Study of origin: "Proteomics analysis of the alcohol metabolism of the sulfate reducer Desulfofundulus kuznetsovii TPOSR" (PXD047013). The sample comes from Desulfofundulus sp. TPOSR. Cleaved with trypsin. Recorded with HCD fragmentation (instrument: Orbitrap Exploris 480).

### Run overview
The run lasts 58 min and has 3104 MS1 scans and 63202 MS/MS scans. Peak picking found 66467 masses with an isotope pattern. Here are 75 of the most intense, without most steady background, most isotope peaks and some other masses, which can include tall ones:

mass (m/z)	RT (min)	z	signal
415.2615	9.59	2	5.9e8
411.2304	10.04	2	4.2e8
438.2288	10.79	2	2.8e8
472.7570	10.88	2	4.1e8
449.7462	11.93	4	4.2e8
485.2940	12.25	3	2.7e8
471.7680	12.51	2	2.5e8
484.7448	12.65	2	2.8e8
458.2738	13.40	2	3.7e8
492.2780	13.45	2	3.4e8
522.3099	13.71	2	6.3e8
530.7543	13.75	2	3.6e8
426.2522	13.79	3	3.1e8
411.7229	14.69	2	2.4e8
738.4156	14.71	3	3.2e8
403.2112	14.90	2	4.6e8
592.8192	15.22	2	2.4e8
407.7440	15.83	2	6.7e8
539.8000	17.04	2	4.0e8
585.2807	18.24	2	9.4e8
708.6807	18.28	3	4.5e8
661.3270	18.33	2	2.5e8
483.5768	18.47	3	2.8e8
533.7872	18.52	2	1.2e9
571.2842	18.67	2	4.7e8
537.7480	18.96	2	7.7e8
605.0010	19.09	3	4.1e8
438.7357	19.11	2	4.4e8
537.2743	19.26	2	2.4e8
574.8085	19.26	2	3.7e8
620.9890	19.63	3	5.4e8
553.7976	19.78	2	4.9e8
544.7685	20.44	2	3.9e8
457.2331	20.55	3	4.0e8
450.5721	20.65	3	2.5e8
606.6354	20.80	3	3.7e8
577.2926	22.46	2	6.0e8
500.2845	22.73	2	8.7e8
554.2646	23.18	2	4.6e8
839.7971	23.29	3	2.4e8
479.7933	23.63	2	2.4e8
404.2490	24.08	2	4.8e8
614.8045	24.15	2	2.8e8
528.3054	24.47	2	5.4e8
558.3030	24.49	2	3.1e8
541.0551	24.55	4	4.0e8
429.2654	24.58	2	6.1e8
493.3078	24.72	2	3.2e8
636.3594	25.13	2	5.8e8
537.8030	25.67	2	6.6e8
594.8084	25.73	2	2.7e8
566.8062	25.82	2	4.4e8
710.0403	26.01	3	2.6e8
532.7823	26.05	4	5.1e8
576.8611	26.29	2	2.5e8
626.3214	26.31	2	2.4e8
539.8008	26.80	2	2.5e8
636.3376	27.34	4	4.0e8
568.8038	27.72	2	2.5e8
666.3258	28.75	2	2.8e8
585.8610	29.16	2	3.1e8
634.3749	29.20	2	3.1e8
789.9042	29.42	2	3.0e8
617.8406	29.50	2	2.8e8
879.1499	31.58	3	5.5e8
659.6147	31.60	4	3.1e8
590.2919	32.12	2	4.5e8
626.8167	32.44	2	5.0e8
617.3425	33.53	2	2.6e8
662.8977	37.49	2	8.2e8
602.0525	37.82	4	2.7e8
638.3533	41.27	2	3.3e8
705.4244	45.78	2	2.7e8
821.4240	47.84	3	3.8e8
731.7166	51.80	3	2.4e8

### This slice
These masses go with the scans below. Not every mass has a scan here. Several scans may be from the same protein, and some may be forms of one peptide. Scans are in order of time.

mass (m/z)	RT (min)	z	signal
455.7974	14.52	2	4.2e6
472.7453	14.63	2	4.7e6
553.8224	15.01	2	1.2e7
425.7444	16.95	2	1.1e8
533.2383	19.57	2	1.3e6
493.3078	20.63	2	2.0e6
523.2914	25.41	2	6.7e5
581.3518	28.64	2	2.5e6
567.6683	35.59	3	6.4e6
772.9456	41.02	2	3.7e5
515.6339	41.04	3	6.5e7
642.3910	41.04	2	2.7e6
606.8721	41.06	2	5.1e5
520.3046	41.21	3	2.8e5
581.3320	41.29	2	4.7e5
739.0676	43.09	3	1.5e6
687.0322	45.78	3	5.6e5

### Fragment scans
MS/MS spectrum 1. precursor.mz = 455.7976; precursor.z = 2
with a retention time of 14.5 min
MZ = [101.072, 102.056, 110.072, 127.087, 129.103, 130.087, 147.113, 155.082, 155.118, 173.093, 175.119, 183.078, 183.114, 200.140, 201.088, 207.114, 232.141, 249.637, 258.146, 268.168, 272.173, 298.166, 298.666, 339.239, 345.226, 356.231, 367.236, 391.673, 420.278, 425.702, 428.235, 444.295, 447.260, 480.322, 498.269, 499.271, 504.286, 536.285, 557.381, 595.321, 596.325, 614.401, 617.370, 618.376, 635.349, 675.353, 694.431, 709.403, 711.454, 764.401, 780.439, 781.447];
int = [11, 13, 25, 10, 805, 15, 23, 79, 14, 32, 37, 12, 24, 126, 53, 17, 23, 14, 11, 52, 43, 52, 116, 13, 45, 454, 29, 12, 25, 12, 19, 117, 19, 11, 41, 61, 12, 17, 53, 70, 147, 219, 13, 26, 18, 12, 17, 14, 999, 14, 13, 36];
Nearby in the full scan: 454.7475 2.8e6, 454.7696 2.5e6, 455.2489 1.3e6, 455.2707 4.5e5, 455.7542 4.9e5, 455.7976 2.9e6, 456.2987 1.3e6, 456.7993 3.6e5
Possible sequences: {"AKPGIVIGR": 0.99}
Assigned peaks: internal-PG-CO 127.087 | internal-PG 155.082 | y1 175.119 | b2-NH3 183.114 | b2 200.140 | y2 232.141 | internal-PGI 268.168 | y3 345.226 | y7^2 356.231 | internal-PGIV 367.236 | y8^2 420.278 | y4 444.295 | internal-PGIVI 480.322 | y5 557.381 | y6 614.401 | y7-NH3 694.431 | y7 711.454

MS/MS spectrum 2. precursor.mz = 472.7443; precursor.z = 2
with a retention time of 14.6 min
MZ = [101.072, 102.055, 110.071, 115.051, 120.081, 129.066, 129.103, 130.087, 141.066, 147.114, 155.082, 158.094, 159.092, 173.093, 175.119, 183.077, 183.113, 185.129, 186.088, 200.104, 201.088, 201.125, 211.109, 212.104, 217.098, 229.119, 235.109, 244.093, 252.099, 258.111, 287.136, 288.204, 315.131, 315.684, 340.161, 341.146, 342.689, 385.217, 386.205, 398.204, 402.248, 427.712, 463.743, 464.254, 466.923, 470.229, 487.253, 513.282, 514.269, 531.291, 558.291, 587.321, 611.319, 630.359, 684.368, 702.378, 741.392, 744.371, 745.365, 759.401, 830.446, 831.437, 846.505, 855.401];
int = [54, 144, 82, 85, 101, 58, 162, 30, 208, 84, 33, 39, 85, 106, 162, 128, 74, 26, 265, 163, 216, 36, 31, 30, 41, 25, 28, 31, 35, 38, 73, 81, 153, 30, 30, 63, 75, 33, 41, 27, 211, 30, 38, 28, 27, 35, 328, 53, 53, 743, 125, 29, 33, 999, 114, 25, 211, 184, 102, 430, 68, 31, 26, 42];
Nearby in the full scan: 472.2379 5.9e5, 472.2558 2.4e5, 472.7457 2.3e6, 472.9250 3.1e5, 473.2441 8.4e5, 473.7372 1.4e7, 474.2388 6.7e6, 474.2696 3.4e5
Possible sequences: {"GGAEVENLR": 0.99}
Assigned peaks: internal-GA-CO 101.072 | Imm-E 102.055 | b2 115.051 | internal-GA 129.066 | a3 158.094 | internal-AE-CO 173.093 | y1 175.119 | internal-AE-H2O 183.077 | b3 186.088 | internal-AE 201.088 | internal-EV-CO 201.125 | internal-EV-H2O 211.109 | internal-EV 229.119 | internal-EN 244.093 | internal-GAE 258.111 | a4 287.136 | y2 288.204 | b4 315.131 | y5^2 315.684 | y3-NH3 385.217 | y3 402.248 | precursor-H2O^2 463.743 | y4-H2O 513.282 | y4-NH3 514.269 | y4 531.291 | y5 630.359 | y6-H2O 741.392 | y6 759.401 | y7 830.446

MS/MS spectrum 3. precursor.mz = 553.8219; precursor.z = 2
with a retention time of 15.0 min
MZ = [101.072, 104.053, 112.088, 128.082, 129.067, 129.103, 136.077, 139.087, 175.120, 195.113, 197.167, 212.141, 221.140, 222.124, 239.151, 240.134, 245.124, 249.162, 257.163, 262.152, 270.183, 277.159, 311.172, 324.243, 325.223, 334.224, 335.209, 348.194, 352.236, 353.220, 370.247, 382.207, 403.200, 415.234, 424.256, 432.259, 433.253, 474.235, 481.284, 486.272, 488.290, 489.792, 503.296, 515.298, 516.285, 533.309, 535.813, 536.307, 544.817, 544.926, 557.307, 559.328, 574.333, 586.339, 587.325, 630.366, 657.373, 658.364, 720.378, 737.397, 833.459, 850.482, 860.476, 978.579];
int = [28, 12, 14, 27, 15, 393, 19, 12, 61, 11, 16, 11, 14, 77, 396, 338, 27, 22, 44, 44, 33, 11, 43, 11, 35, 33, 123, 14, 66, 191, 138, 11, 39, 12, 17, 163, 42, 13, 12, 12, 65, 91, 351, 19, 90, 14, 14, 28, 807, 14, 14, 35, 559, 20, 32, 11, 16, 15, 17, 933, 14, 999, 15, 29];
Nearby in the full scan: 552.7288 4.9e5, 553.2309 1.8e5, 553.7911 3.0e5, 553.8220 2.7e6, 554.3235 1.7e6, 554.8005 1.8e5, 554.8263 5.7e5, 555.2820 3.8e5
Possible sequences: {"QKLYAAGISR": 0.99}
Assigned peaks: a1 101.072 | Imm-R-NH3 112.088 | internal-AG 129.067 | Imm-Y 136.077 | y1 175.120 | b2-H2O 239.151 | b2-NH3 240.134 | y2-NH3 245.124 | b2 257.163 | y2 262.152 | internal-LYA 348.194 | b3-H2O 352.236 | b3-NH3 353.220 | b3 370.247 | y4-NH3 415.234 | y4 432.259 | y9-NH3^2 481.284 | y5-NH3 486.272 | y9^2 489.792 | y5 503.296 | b4-H2O 515.298 | b4-NH3 516.285 | b4 533.309 | precursor-H2O^2 544.817 | y6-NH3 557.307 | y6 574.333 | b5-H2O 586.339 | b5-NH3 587.325 | b6-H2O 657.373 | b6-NH3 658.364 | y7-NH3 720.378 | y7 737.397 | y8-NH3 833.459 | y8 850.482 | y9 978.579

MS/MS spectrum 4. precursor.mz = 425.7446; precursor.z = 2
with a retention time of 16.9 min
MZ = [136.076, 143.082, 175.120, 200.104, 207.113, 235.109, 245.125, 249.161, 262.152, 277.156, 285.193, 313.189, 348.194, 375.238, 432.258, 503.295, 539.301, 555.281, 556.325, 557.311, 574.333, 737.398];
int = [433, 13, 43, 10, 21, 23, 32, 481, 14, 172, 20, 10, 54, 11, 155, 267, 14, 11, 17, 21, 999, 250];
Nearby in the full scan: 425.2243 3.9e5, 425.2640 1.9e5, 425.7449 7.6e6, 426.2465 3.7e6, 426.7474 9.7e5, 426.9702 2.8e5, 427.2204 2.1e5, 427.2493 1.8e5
Compared with scan 3, this peptide measures about 256.15 Da lighter. Recurring here: that scan's y1, y2, y4, y5, y6 and y7. Moved by the same mass: that scan's b4 to 277.156 (b2 here).
Possible sequences: {"LYAAGISR": 0.99}
Assigned peaks: Imm-Y 136.076 | internal-AA 143.082 | y1 175.120 | internal-AAG 200.104 | internal-YA-CO 207.113 | internal-YA 235.109 | y2-NH3 245.125 | a2 249.161 | y2 262.152 | b2 277.156 | internal-AAGI 313.189 | b3 348.194 | y3 375.238 | y4 432.258 | y5 503.295 | y6-H2O 556.325 | y6-NH3 557.311 | y6 574.333 | y7 737.398

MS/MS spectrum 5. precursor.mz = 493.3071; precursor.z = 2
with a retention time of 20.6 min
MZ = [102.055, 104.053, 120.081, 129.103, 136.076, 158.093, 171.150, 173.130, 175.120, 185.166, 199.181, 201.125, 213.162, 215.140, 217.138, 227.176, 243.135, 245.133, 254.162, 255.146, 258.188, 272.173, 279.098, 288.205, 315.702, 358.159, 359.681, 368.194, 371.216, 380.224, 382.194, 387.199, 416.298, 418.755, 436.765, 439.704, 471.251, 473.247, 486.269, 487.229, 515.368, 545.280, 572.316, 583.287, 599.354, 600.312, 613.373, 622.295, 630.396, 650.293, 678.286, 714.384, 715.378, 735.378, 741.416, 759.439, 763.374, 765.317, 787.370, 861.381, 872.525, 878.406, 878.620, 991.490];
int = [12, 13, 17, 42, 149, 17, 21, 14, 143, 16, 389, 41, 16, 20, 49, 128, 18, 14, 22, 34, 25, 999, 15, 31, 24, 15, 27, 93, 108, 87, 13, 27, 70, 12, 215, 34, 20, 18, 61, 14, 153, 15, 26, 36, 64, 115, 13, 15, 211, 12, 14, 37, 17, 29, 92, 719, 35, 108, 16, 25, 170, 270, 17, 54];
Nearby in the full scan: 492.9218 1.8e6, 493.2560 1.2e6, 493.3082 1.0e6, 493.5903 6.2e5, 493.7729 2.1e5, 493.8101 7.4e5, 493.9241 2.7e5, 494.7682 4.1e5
Possible sequences: {"LLEDVKIR": 0.50, "LLEDVKLR": 0.50}
Leucine and isoleucine cannot be told apart here.
Assigned peaks, taking the likeliest candidate: Imm-E 102.055 | y1-NH3 158.093 | y1 175.120 | a2 199.181 | internal-LE-CO 215.140 | b2 227.176 | internal-LE 243.135 | y4^2 258.188 | y2 288.205 | y5^2 315.702 | y6-H2O^2 371.216 | y6^2 380.224 | y3 416.298 | y7^2 436.765 | b4 471.251 | y4 515.368 | y5-NH3 613.373 | y5 630.396 | y6 759.439 | y7 872.525

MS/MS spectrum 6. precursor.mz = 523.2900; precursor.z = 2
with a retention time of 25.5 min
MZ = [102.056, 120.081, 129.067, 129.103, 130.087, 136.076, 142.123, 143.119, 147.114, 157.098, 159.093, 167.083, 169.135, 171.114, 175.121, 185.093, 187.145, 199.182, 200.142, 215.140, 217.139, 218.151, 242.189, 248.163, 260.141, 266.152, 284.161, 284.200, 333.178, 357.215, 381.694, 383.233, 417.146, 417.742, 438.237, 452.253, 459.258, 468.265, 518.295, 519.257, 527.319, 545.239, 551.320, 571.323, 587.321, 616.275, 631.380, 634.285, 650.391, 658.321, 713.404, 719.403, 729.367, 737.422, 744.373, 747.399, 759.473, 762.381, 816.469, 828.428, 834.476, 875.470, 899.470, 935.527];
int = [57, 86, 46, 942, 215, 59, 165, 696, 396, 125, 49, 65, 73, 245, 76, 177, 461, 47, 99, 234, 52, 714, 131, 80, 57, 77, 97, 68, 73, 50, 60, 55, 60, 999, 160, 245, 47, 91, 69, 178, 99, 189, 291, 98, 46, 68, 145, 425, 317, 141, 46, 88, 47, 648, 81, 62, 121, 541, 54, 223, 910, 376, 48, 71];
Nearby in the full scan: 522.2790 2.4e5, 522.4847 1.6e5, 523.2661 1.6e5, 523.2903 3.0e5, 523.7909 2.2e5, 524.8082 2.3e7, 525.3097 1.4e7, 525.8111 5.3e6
Possible sequences: {"GIIKDWDAK": 0.99}
Assigned peaks: y1-H2O 129.103 | y1-NH3 130.087 | a2 143.119 | y1 147.114 | Imm-W 159.093 | b2 171.114 | y2-H2O 200.142 | y2 218.151 | b3 284.200 | y3 333.178 | internal-IKD 357.215 | y6^2 381.694 | internal-DWD 417.146 | y7^2 438.237 | y4 519.257 | b5 527.319 | internal-KDWD 545.239 | y5-H2O 616.275 | y5 634.285 | b6 713.404 | y6-H2O 744.373 | y6 762.381 | b7 828.428 | y7 875.470 | b8 899.470

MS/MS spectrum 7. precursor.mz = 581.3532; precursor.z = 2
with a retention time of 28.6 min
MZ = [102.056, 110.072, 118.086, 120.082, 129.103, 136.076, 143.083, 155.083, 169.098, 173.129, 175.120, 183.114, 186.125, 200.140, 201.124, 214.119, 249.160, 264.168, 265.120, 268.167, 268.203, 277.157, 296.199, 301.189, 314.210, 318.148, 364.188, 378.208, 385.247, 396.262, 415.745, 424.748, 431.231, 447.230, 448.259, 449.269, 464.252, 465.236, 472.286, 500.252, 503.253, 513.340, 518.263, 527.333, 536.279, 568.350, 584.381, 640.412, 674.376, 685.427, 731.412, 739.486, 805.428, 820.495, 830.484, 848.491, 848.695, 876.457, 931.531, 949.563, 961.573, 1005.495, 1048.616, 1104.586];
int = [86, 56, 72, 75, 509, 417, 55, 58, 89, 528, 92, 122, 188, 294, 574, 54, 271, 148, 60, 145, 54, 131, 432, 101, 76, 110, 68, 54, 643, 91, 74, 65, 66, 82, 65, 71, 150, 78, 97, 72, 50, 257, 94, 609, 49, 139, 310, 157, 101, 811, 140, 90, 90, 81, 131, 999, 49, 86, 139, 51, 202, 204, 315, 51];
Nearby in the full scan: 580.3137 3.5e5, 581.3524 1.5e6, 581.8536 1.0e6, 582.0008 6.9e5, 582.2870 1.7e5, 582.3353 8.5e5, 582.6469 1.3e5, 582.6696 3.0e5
Possible sequences: {"ISIYTAKPGIV": 0.99}
Assigned peaks: y1 118.086 | Imm-Y 136.076 | internal-PG 155.083 | a2 173.129 | b2-H2O 183.114 | internal-AK 200.140 | b2 201.124 | internal-IY-CO 249.160 | internal-YT 265.120 | internal-PGI 268.167 | internal-IY 277.157 | b3-H2O 296.199 | internal-TAK 301.189 | b3 314.210 | internal-SIY 364.188 | y4 385.247 | internal-KPGI 396.262 | y8-H2O^2 415.745 | y8^2 424.748 | internal-YTAK 464.252 | internal-SIYT 465.236 | y9-H2O^2 472.286 | y5 513.340 | y6 584.381 | y7 685.427 | y8-H2O 830.484 | y8 848.491 | b9 931.531 | y9 961.573 | y10 1048.616

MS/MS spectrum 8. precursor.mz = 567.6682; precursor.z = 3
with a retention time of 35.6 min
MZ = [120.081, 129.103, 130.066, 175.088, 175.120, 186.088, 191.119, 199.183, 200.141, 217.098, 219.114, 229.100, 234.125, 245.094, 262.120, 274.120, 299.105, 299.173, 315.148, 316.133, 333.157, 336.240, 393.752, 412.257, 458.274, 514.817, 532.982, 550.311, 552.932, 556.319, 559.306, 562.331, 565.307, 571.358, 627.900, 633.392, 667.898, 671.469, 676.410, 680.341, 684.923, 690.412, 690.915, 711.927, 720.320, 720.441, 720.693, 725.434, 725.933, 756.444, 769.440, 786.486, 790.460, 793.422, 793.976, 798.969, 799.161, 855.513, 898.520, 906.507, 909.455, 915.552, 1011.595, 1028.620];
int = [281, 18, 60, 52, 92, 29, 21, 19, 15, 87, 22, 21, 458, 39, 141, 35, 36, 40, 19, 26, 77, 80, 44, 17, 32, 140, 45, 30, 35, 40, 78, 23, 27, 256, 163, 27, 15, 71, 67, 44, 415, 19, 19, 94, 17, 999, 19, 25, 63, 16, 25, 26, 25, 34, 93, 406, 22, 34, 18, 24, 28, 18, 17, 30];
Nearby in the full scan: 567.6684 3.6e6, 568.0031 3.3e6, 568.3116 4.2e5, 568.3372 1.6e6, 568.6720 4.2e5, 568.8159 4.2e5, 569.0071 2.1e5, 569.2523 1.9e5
Possible sequences: {"NFANLLLEDVKIRR": 0.99}
Assigned peaks: Imm-F 120.081 | y1 175.120 | internal-AN 186.088 | internal-FA-CO 191.119 | internal-FA 219.114 | a2 234.125 | b2-NH3 245.094 | b2 262.120 | internal-ANL 299.173 | b3-H2O 315.148 | b3-NH3 316.133 | b3 333.157 | y5^2 336.240 | y6^2 393.752 | internal-ANLL 412.257 | y7^2 458.274 | y8^2 514.817 | y9^2 571.358 | y10^2 627.900 | y5 671.469 | y11-NH3^2 676.410 | y11^2 684.923 | y12-NH3^2 711.927 | y12^2 720.441 | y13^2 793.976 | y7-NH3 898.520 | y8-NH3 1011.595 | y8 1028.620

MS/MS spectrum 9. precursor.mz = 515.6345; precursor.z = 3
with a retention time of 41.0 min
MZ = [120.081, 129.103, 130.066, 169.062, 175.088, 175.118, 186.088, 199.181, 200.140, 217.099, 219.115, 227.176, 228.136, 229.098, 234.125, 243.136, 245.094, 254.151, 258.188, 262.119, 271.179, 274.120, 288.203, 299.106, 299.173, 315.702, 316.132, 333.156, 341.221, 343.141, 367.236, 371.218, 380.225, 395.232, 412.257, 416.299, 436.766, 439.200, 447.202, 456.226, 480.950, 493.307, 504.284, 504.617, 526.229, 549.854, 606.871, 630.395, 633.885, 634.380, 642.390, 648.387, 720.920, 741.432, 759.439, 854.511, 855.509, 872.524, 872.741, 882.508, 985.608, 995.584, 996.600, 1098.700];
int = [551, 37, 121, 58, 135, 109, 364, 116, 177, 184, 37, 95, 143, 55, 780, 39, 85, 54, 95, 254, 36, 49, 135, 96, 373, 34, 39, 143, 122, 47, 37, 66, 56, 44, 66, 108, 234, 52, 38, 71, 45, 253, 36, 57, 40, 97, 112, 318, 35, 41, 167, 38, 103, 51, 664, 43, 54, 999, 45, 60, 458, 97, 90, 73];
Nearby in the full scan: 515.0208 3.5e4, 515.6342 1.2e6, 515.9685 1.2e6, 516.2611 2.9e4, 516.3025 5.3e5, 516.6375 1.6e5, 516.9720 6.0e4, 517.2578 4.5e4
Against scan 8, the neutral mass is about 156.10 Da lighter. Shared peaks include scan 8's b2, b3 and y1. Moved by the same mass, divided by the ion's charge: that scan's y5^2 to 258.188 (y4^2 here), y6^2 to 315.702 (y5^2 here), y7^2 to 380.225 (y6^2 here), y8 to 872.524 (y7 here), y8^2 to 436.766 (y7^2 here).
Possible sequences: {"NFANLLLEDVKIR": 0.99}
Assigned peaks: Imm-F 120.081 | y1 175.118 | internal-AN 186.088 | internal-LL-CO 199.181 | y3-NH3^2 200.140 | internal-FA 219.115 | internal-LL 227.176 | internal-NL 228.136 | a2 234.125 | internal-LE 243.136 | b2-NH3 245.094 | y4^2 258.188 | b2 262.119 | y2-NH3 271.179 | y2 288.203 | internal-ANL 299.173 | y5^2 315.702 | b3-NH3 316.132 | b3 333.156 | internal-NLL 341.221 | y6-H2O^2 371.218 | y6^2 380.225 | internal-ANLL 412.257 | y3 416.299 | y7^2 436.766 | b4 447.202 | y8^2 493.307 | y9^2 549.854 | y10^2 606.871 | y5 630.395 | y11^2 642.390 | y6-H2O 741.432 | y6 759.439 | y7-H2O 854.511 | y7 872.524 | y8 985.608 | y9 1098.700

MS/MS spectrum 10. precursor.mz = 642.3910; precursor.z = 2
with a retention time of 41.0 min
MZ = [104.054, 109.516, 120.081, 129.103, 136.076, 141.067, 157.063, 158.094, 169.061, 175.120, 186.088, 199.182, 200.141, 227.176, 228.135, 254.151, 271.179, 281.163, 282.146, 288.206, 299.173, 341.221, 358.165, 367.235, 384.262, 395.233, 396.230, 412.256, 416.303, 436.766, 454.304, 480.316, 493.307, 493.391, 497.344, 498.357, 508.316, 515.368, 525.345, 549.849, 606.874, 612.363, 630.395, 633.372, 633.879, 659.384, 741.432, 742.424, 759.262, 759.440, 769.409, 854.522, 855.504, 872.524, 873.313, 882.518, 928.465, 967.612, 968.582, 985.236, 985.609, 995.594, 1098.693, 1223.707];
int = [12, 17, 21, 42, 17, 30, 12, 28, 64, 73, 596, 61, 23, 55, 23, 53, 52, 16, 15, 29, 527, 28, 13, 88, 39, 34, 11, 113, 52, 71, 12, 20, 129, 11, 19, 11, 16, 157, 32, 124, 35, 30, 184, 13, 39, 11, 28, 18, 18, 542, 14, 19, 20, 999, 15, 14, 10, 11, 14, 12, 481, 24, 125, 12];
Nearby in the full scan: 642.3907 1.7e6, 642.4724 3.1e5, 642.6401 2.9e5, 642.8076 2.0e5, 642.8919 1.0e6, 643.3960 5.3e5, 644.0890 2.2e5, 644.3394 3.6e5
Against scan 9, this peptide measures about 261.11 Da lighter. The two peak together, so the shorter may have broken off the longer in the ion source. The peaks in common include scan 9's y6, y7, y7^2, y8, y8^2, y9, y9^2 and y10^2. Shifted by that mass: that scan's b4 to 186.088 (b2 here).
Possible sequences: {"ANLLLEDVKIR": 0.99}
Assigned peaks: a2 158.094 | b2-NH3 169.061 | y1 175.120 | b2 186.088 | internal-LL-CO 199.182 | internal-NL-CO 200.141 | internal-LL 227.176 | internal-NL 228.135 | a3 271.179 | b3-H2O 281.163 | b3-NH3 282.146 | y2 288.206 | b3 299.173 | internal-NLL 341.221 | internal-LED 358.165 | a4 384.262 | b4-NH3 395.233 | b4 412.256 | y3 416.303 | y7^2 436.766 | internal-NLLL 454.304 | y8^2 493.307 | a5 497.344 | b5-NH3 508.316 | y4 515.368 | b5 525.345 | y9^2 549.849 | y10^2 606.874 | y5 630.395 | precursor-NH3^2 633.879 | y6-H2O 741.432 | y6 759.440 | b7 769.409 | y7-NH3 855.504 | y7 872.524 | y8-NH3 968.582 | y8 985.609 | y9 1098.693

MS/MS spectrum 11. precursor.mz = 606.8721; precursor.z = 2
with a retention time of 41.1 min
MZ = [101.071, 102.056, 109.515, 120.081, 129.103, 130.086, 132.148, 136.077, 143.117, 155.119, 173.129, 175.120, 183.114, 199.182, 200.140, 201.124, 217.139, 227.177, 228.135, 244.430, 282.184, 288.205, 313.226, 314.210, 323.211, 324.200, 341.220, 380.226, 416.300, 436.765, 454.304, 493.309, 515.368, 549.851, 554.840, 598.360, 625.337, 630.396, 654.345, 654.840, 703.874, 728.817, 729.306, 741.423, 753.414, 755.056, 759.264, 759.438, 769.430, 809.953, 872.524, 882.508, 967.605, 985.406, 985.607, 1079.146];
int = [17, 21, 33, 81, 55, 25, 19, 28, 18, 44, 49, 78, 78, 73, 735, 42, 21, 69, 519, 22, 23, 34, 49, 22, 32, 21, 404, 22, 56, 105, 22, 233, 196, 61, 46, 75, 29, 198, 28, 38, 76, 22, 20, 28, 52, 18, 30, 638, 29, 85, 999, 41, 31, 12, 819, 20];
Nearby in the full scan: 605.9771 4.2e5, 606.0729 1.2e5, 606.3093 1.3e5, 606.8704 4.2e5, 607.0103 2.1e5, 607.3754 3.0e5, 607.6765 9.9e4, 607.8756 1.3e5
Compared with scan 10, the neutral mass is about 71.04 Da lighter. The two peak together, so the shorter may have broken off the longer in the ion source. Recurring here: that scan's y4, y5, y6, y7, y7^2, y8, y8^2 and y9^2. Shifted by that mass: that scan's b3 to 228.135 (b2 here), b4 to 341.220 (b3 here), b5 to 454.304 (b4 here).
Possible sequences: {"NLLLEDVKIR": 0.99}
Assigned peaks: Imm-E 102.056 | y1 175.120 | internal-LL-CO 199.182 | a2 200.140 | internal-LL 227.177 | b2 228.135 | y2 288.205 | a3 313.226 | b3-H2O 323.211 | b3 341.220 | y6^2 380.226 | y3 416.300 | y7^2 436.765 | b4 454.304 | y8^2 493.309 | y4 515.368 | y9^2 549.851 | precursor-NH3^2 598.360 | y5 630.396 | y6-H2O 741.423 | y6 759.438 | y7 872.524 | y8-H2O 967.605 | y8 985.607

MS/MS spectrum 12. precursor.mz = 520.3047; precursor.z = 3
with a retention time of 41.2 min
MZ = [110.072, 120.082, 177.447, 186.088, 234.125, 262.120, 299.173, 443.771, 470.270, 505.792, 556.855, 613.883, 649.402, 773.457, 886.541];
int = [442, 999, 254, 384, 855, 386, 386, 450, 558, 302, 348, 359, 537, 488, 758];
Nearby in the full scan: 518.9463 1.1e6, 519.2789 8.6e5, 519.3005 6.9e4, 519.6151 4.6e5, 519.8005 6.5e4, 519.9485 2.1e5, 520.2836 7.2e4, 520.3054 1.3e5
Possible sequences: {"NFANLLLED[Methyl]VKIR": 0.20, "NFANLLLE[Methyl]DVKIR": 0.10, "NFANLLLEDVK[Methyl]IR": 0.05, "other": 0.65}
Too few site-determining ions to place the modification firmly.
Assigned peaks, taking the likeliest candidate: Imm-F 120.082 | internal-AN 186.088 | a2 234.125 | b2 262.120 | internal-ANL 299.173 | y7^2 443.771 | y9^2 556.855 | y10^2 613.883 | y11^2 649.402 | y6 773.457 | y7 886.541

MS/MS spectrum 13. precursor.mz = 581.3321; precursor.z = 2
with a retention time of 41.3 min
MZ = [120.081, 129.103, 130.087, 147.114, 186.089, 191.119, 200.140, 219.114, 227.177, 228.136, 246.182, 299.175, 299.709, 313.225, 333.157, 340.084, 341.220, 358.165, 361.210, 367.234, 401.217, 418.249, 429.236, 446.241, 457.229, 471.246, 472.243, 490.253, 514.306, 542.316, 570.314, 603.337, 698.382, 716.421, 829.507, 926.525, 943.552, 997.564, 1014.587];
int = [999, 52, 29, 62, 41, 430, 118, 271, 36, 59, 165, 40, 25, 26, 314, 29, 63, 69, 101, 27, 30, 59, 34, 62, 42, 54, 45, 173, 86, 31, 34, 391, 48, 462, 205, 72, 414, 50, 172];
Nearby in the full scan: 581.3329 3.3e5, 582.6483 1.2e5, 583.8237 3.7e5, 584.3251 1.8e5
Possible sequences: {"FANLLLEDVK": 0.99}
Assigned peaks: Imm-F 120.081 | y1-H2O 129.103 | y1-NH3 130.087 | y1 147.114 | internal-AN 186.089 | a2 191.119 | internal-NL-CO 200.140 | b2 219.114 | internal-LL 227.177 | internal-NL 228.136 | y2 246.182 | internal-ANL 299.175 | b3 333.157 | internal-NLL 341.220 | internal-LED 358.165 | y3 361.210 | a4 418.249 | b4 446.241 | internal-LEDV 457.229 | internal-LLED 471.246 | y4-H2O 472.243 | y4 490.253 | y5 603.337 | y6 716.421 | y7 829.507 | y8-NH3 926.525 | y8 943.552 | y9-NH3 997.564 | y9 1014.587

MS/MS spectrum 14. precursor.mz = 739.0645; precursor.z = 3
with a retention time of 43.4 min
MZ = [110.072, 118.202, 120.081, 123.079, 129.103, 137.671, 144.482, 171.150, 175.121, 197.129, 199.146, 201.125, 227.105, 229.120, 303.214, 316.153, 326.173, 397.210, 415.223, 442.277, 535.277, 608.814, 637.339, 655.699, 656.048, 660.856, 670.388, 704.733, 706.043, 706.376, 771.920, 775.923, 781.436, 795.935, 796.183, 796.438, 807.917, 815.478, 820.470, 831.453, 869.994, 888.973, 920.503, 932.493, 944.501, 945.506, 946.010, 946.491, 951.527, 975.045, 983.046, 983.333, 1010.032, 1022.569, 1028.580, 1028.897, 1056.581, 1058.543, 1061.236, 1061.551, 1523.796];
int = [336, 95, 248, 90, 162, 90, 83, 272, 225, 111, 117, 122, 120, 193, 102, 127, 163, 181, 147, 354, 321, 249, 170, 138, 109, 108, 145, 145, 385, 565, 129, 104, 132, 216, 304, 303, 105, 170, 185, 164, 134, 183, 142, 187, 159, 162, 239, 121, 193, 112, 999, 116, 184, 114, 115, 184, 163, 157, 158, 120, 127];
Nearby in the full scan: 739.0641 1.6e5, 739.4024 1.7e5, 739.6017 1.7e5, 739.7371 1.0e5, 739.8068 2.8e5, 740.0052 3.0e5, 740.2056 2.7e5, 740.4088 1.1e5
Possible sequences: {"VPELDAQLVAENVAAQIEKR and a sodium ion in place of a proton (+21.982 Da), position not fixed by the fragments": 0.90}
Assigned peaks: y1 175.121 | b2 197.129 | y2 303.214 | b3 326.173 | y3-NH3 415.223 | y19^3 706.043 | y19^3 iso1 706.376 | y14^2 795.935 | y14^2 iso1 796.438 | y7 815.478 | y15^2 831.453 | y16^2 888.973 | y17^2 945.506 | y17^2 iso1 946.010 | y18^2 1010.032 | y9 1028.580 | y19^2 1058.543

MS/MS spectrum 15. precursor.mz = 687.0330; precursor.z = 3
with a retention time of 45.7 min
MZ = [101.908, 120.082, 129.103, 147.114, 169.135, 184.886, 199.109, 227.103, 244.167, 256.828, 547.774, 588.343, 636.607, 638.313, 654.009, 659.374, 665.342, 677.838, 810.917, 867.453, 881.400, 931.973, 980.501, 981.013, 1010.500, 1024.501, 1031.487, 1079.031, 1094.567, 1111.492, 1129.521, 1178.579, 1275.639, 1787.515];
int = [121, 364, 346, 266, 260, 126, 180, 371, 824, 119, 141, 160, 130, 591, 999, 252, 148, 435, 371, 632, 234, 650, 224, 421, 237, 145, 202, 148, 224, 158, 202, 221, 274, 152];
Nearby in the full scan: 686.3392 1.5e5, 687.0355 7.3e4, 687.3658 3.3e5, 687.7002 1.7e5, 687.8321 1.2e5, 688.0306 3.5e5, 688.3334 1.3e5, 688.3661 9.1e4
Possible sequences: {"VPELDAQLVAENVAAQIEK + a sodium ion in place of a proton (+21.982 Da) (site open)": 0.40, "other": 0.60}
Assigned peaks: y1-H2O 129.103 | y1 147.114 | a2 169.135 | y10^2 547.774 | y5 588.343 | y18^3 654.009 | y6 659.374 | y15^2 810.917 | y16^2 867.453 | y17^2 931.973 | y18^2 980.501 | y10 1094.567

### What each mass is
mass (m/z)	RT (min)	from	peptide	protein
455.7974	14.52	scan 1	AKPGIVIGR	rpsC
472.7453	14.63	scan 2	GGAEVENLR	rpsC
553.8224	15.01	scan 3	QKLYAAGISR	rpsC
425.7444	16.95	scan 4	LYAAGISR	rpsC
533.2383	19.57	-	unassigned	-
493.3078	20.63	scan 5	LLEDVKIR (I or L uncertain)	rpsC
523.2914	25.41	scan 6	GIIKDWDAK	rpsC
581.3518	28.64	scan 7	ISIYTAKPGIV	rpsC
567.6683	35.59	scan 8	NFANLLLEDVKIRR	rpsC
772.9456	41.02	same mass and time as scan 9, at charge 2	NFANLLLEDVKIR	rpsC
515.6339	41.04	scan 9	NFANLLLEDVKIR	rpsC
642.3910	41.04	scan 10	ANLLLEDVKIR	rpsC
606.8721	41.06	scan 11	NLLLEDVKIR	rpsC
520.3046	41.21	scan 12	NFANLLLED[Methyl]VKIR (only a guess)	rpsC, if the peptide is right
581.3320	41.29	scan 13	FANLLLEDVK	rpsC
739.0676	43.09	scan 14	VPELDAQLVAENVAAQIEKR plus a sodium ion in place of a proton (+21.982 Da), site not determined	rpsC
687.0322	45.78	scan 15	VPELDAQLVAENVAAQIEK with a sodium ion in place of a proton (+21.982 Da); the site is not settled (only a guess)	rpsC, if the peptide is right

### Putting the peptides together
- Scans 1, 2, 3, 4, 5, 6, 7, 8, 9, 10, 11, 13 and 14: 13 peptides of Small ribosomal subunit protein uS3 (rpsC, A0A1M6G884, Desulfofundulus thermosubterraneus). These scans cover residues 13-21, 28-41, 45-54, 66-88 and 108-127 of its 229 residues. Scans 12 and 15 may belong here too.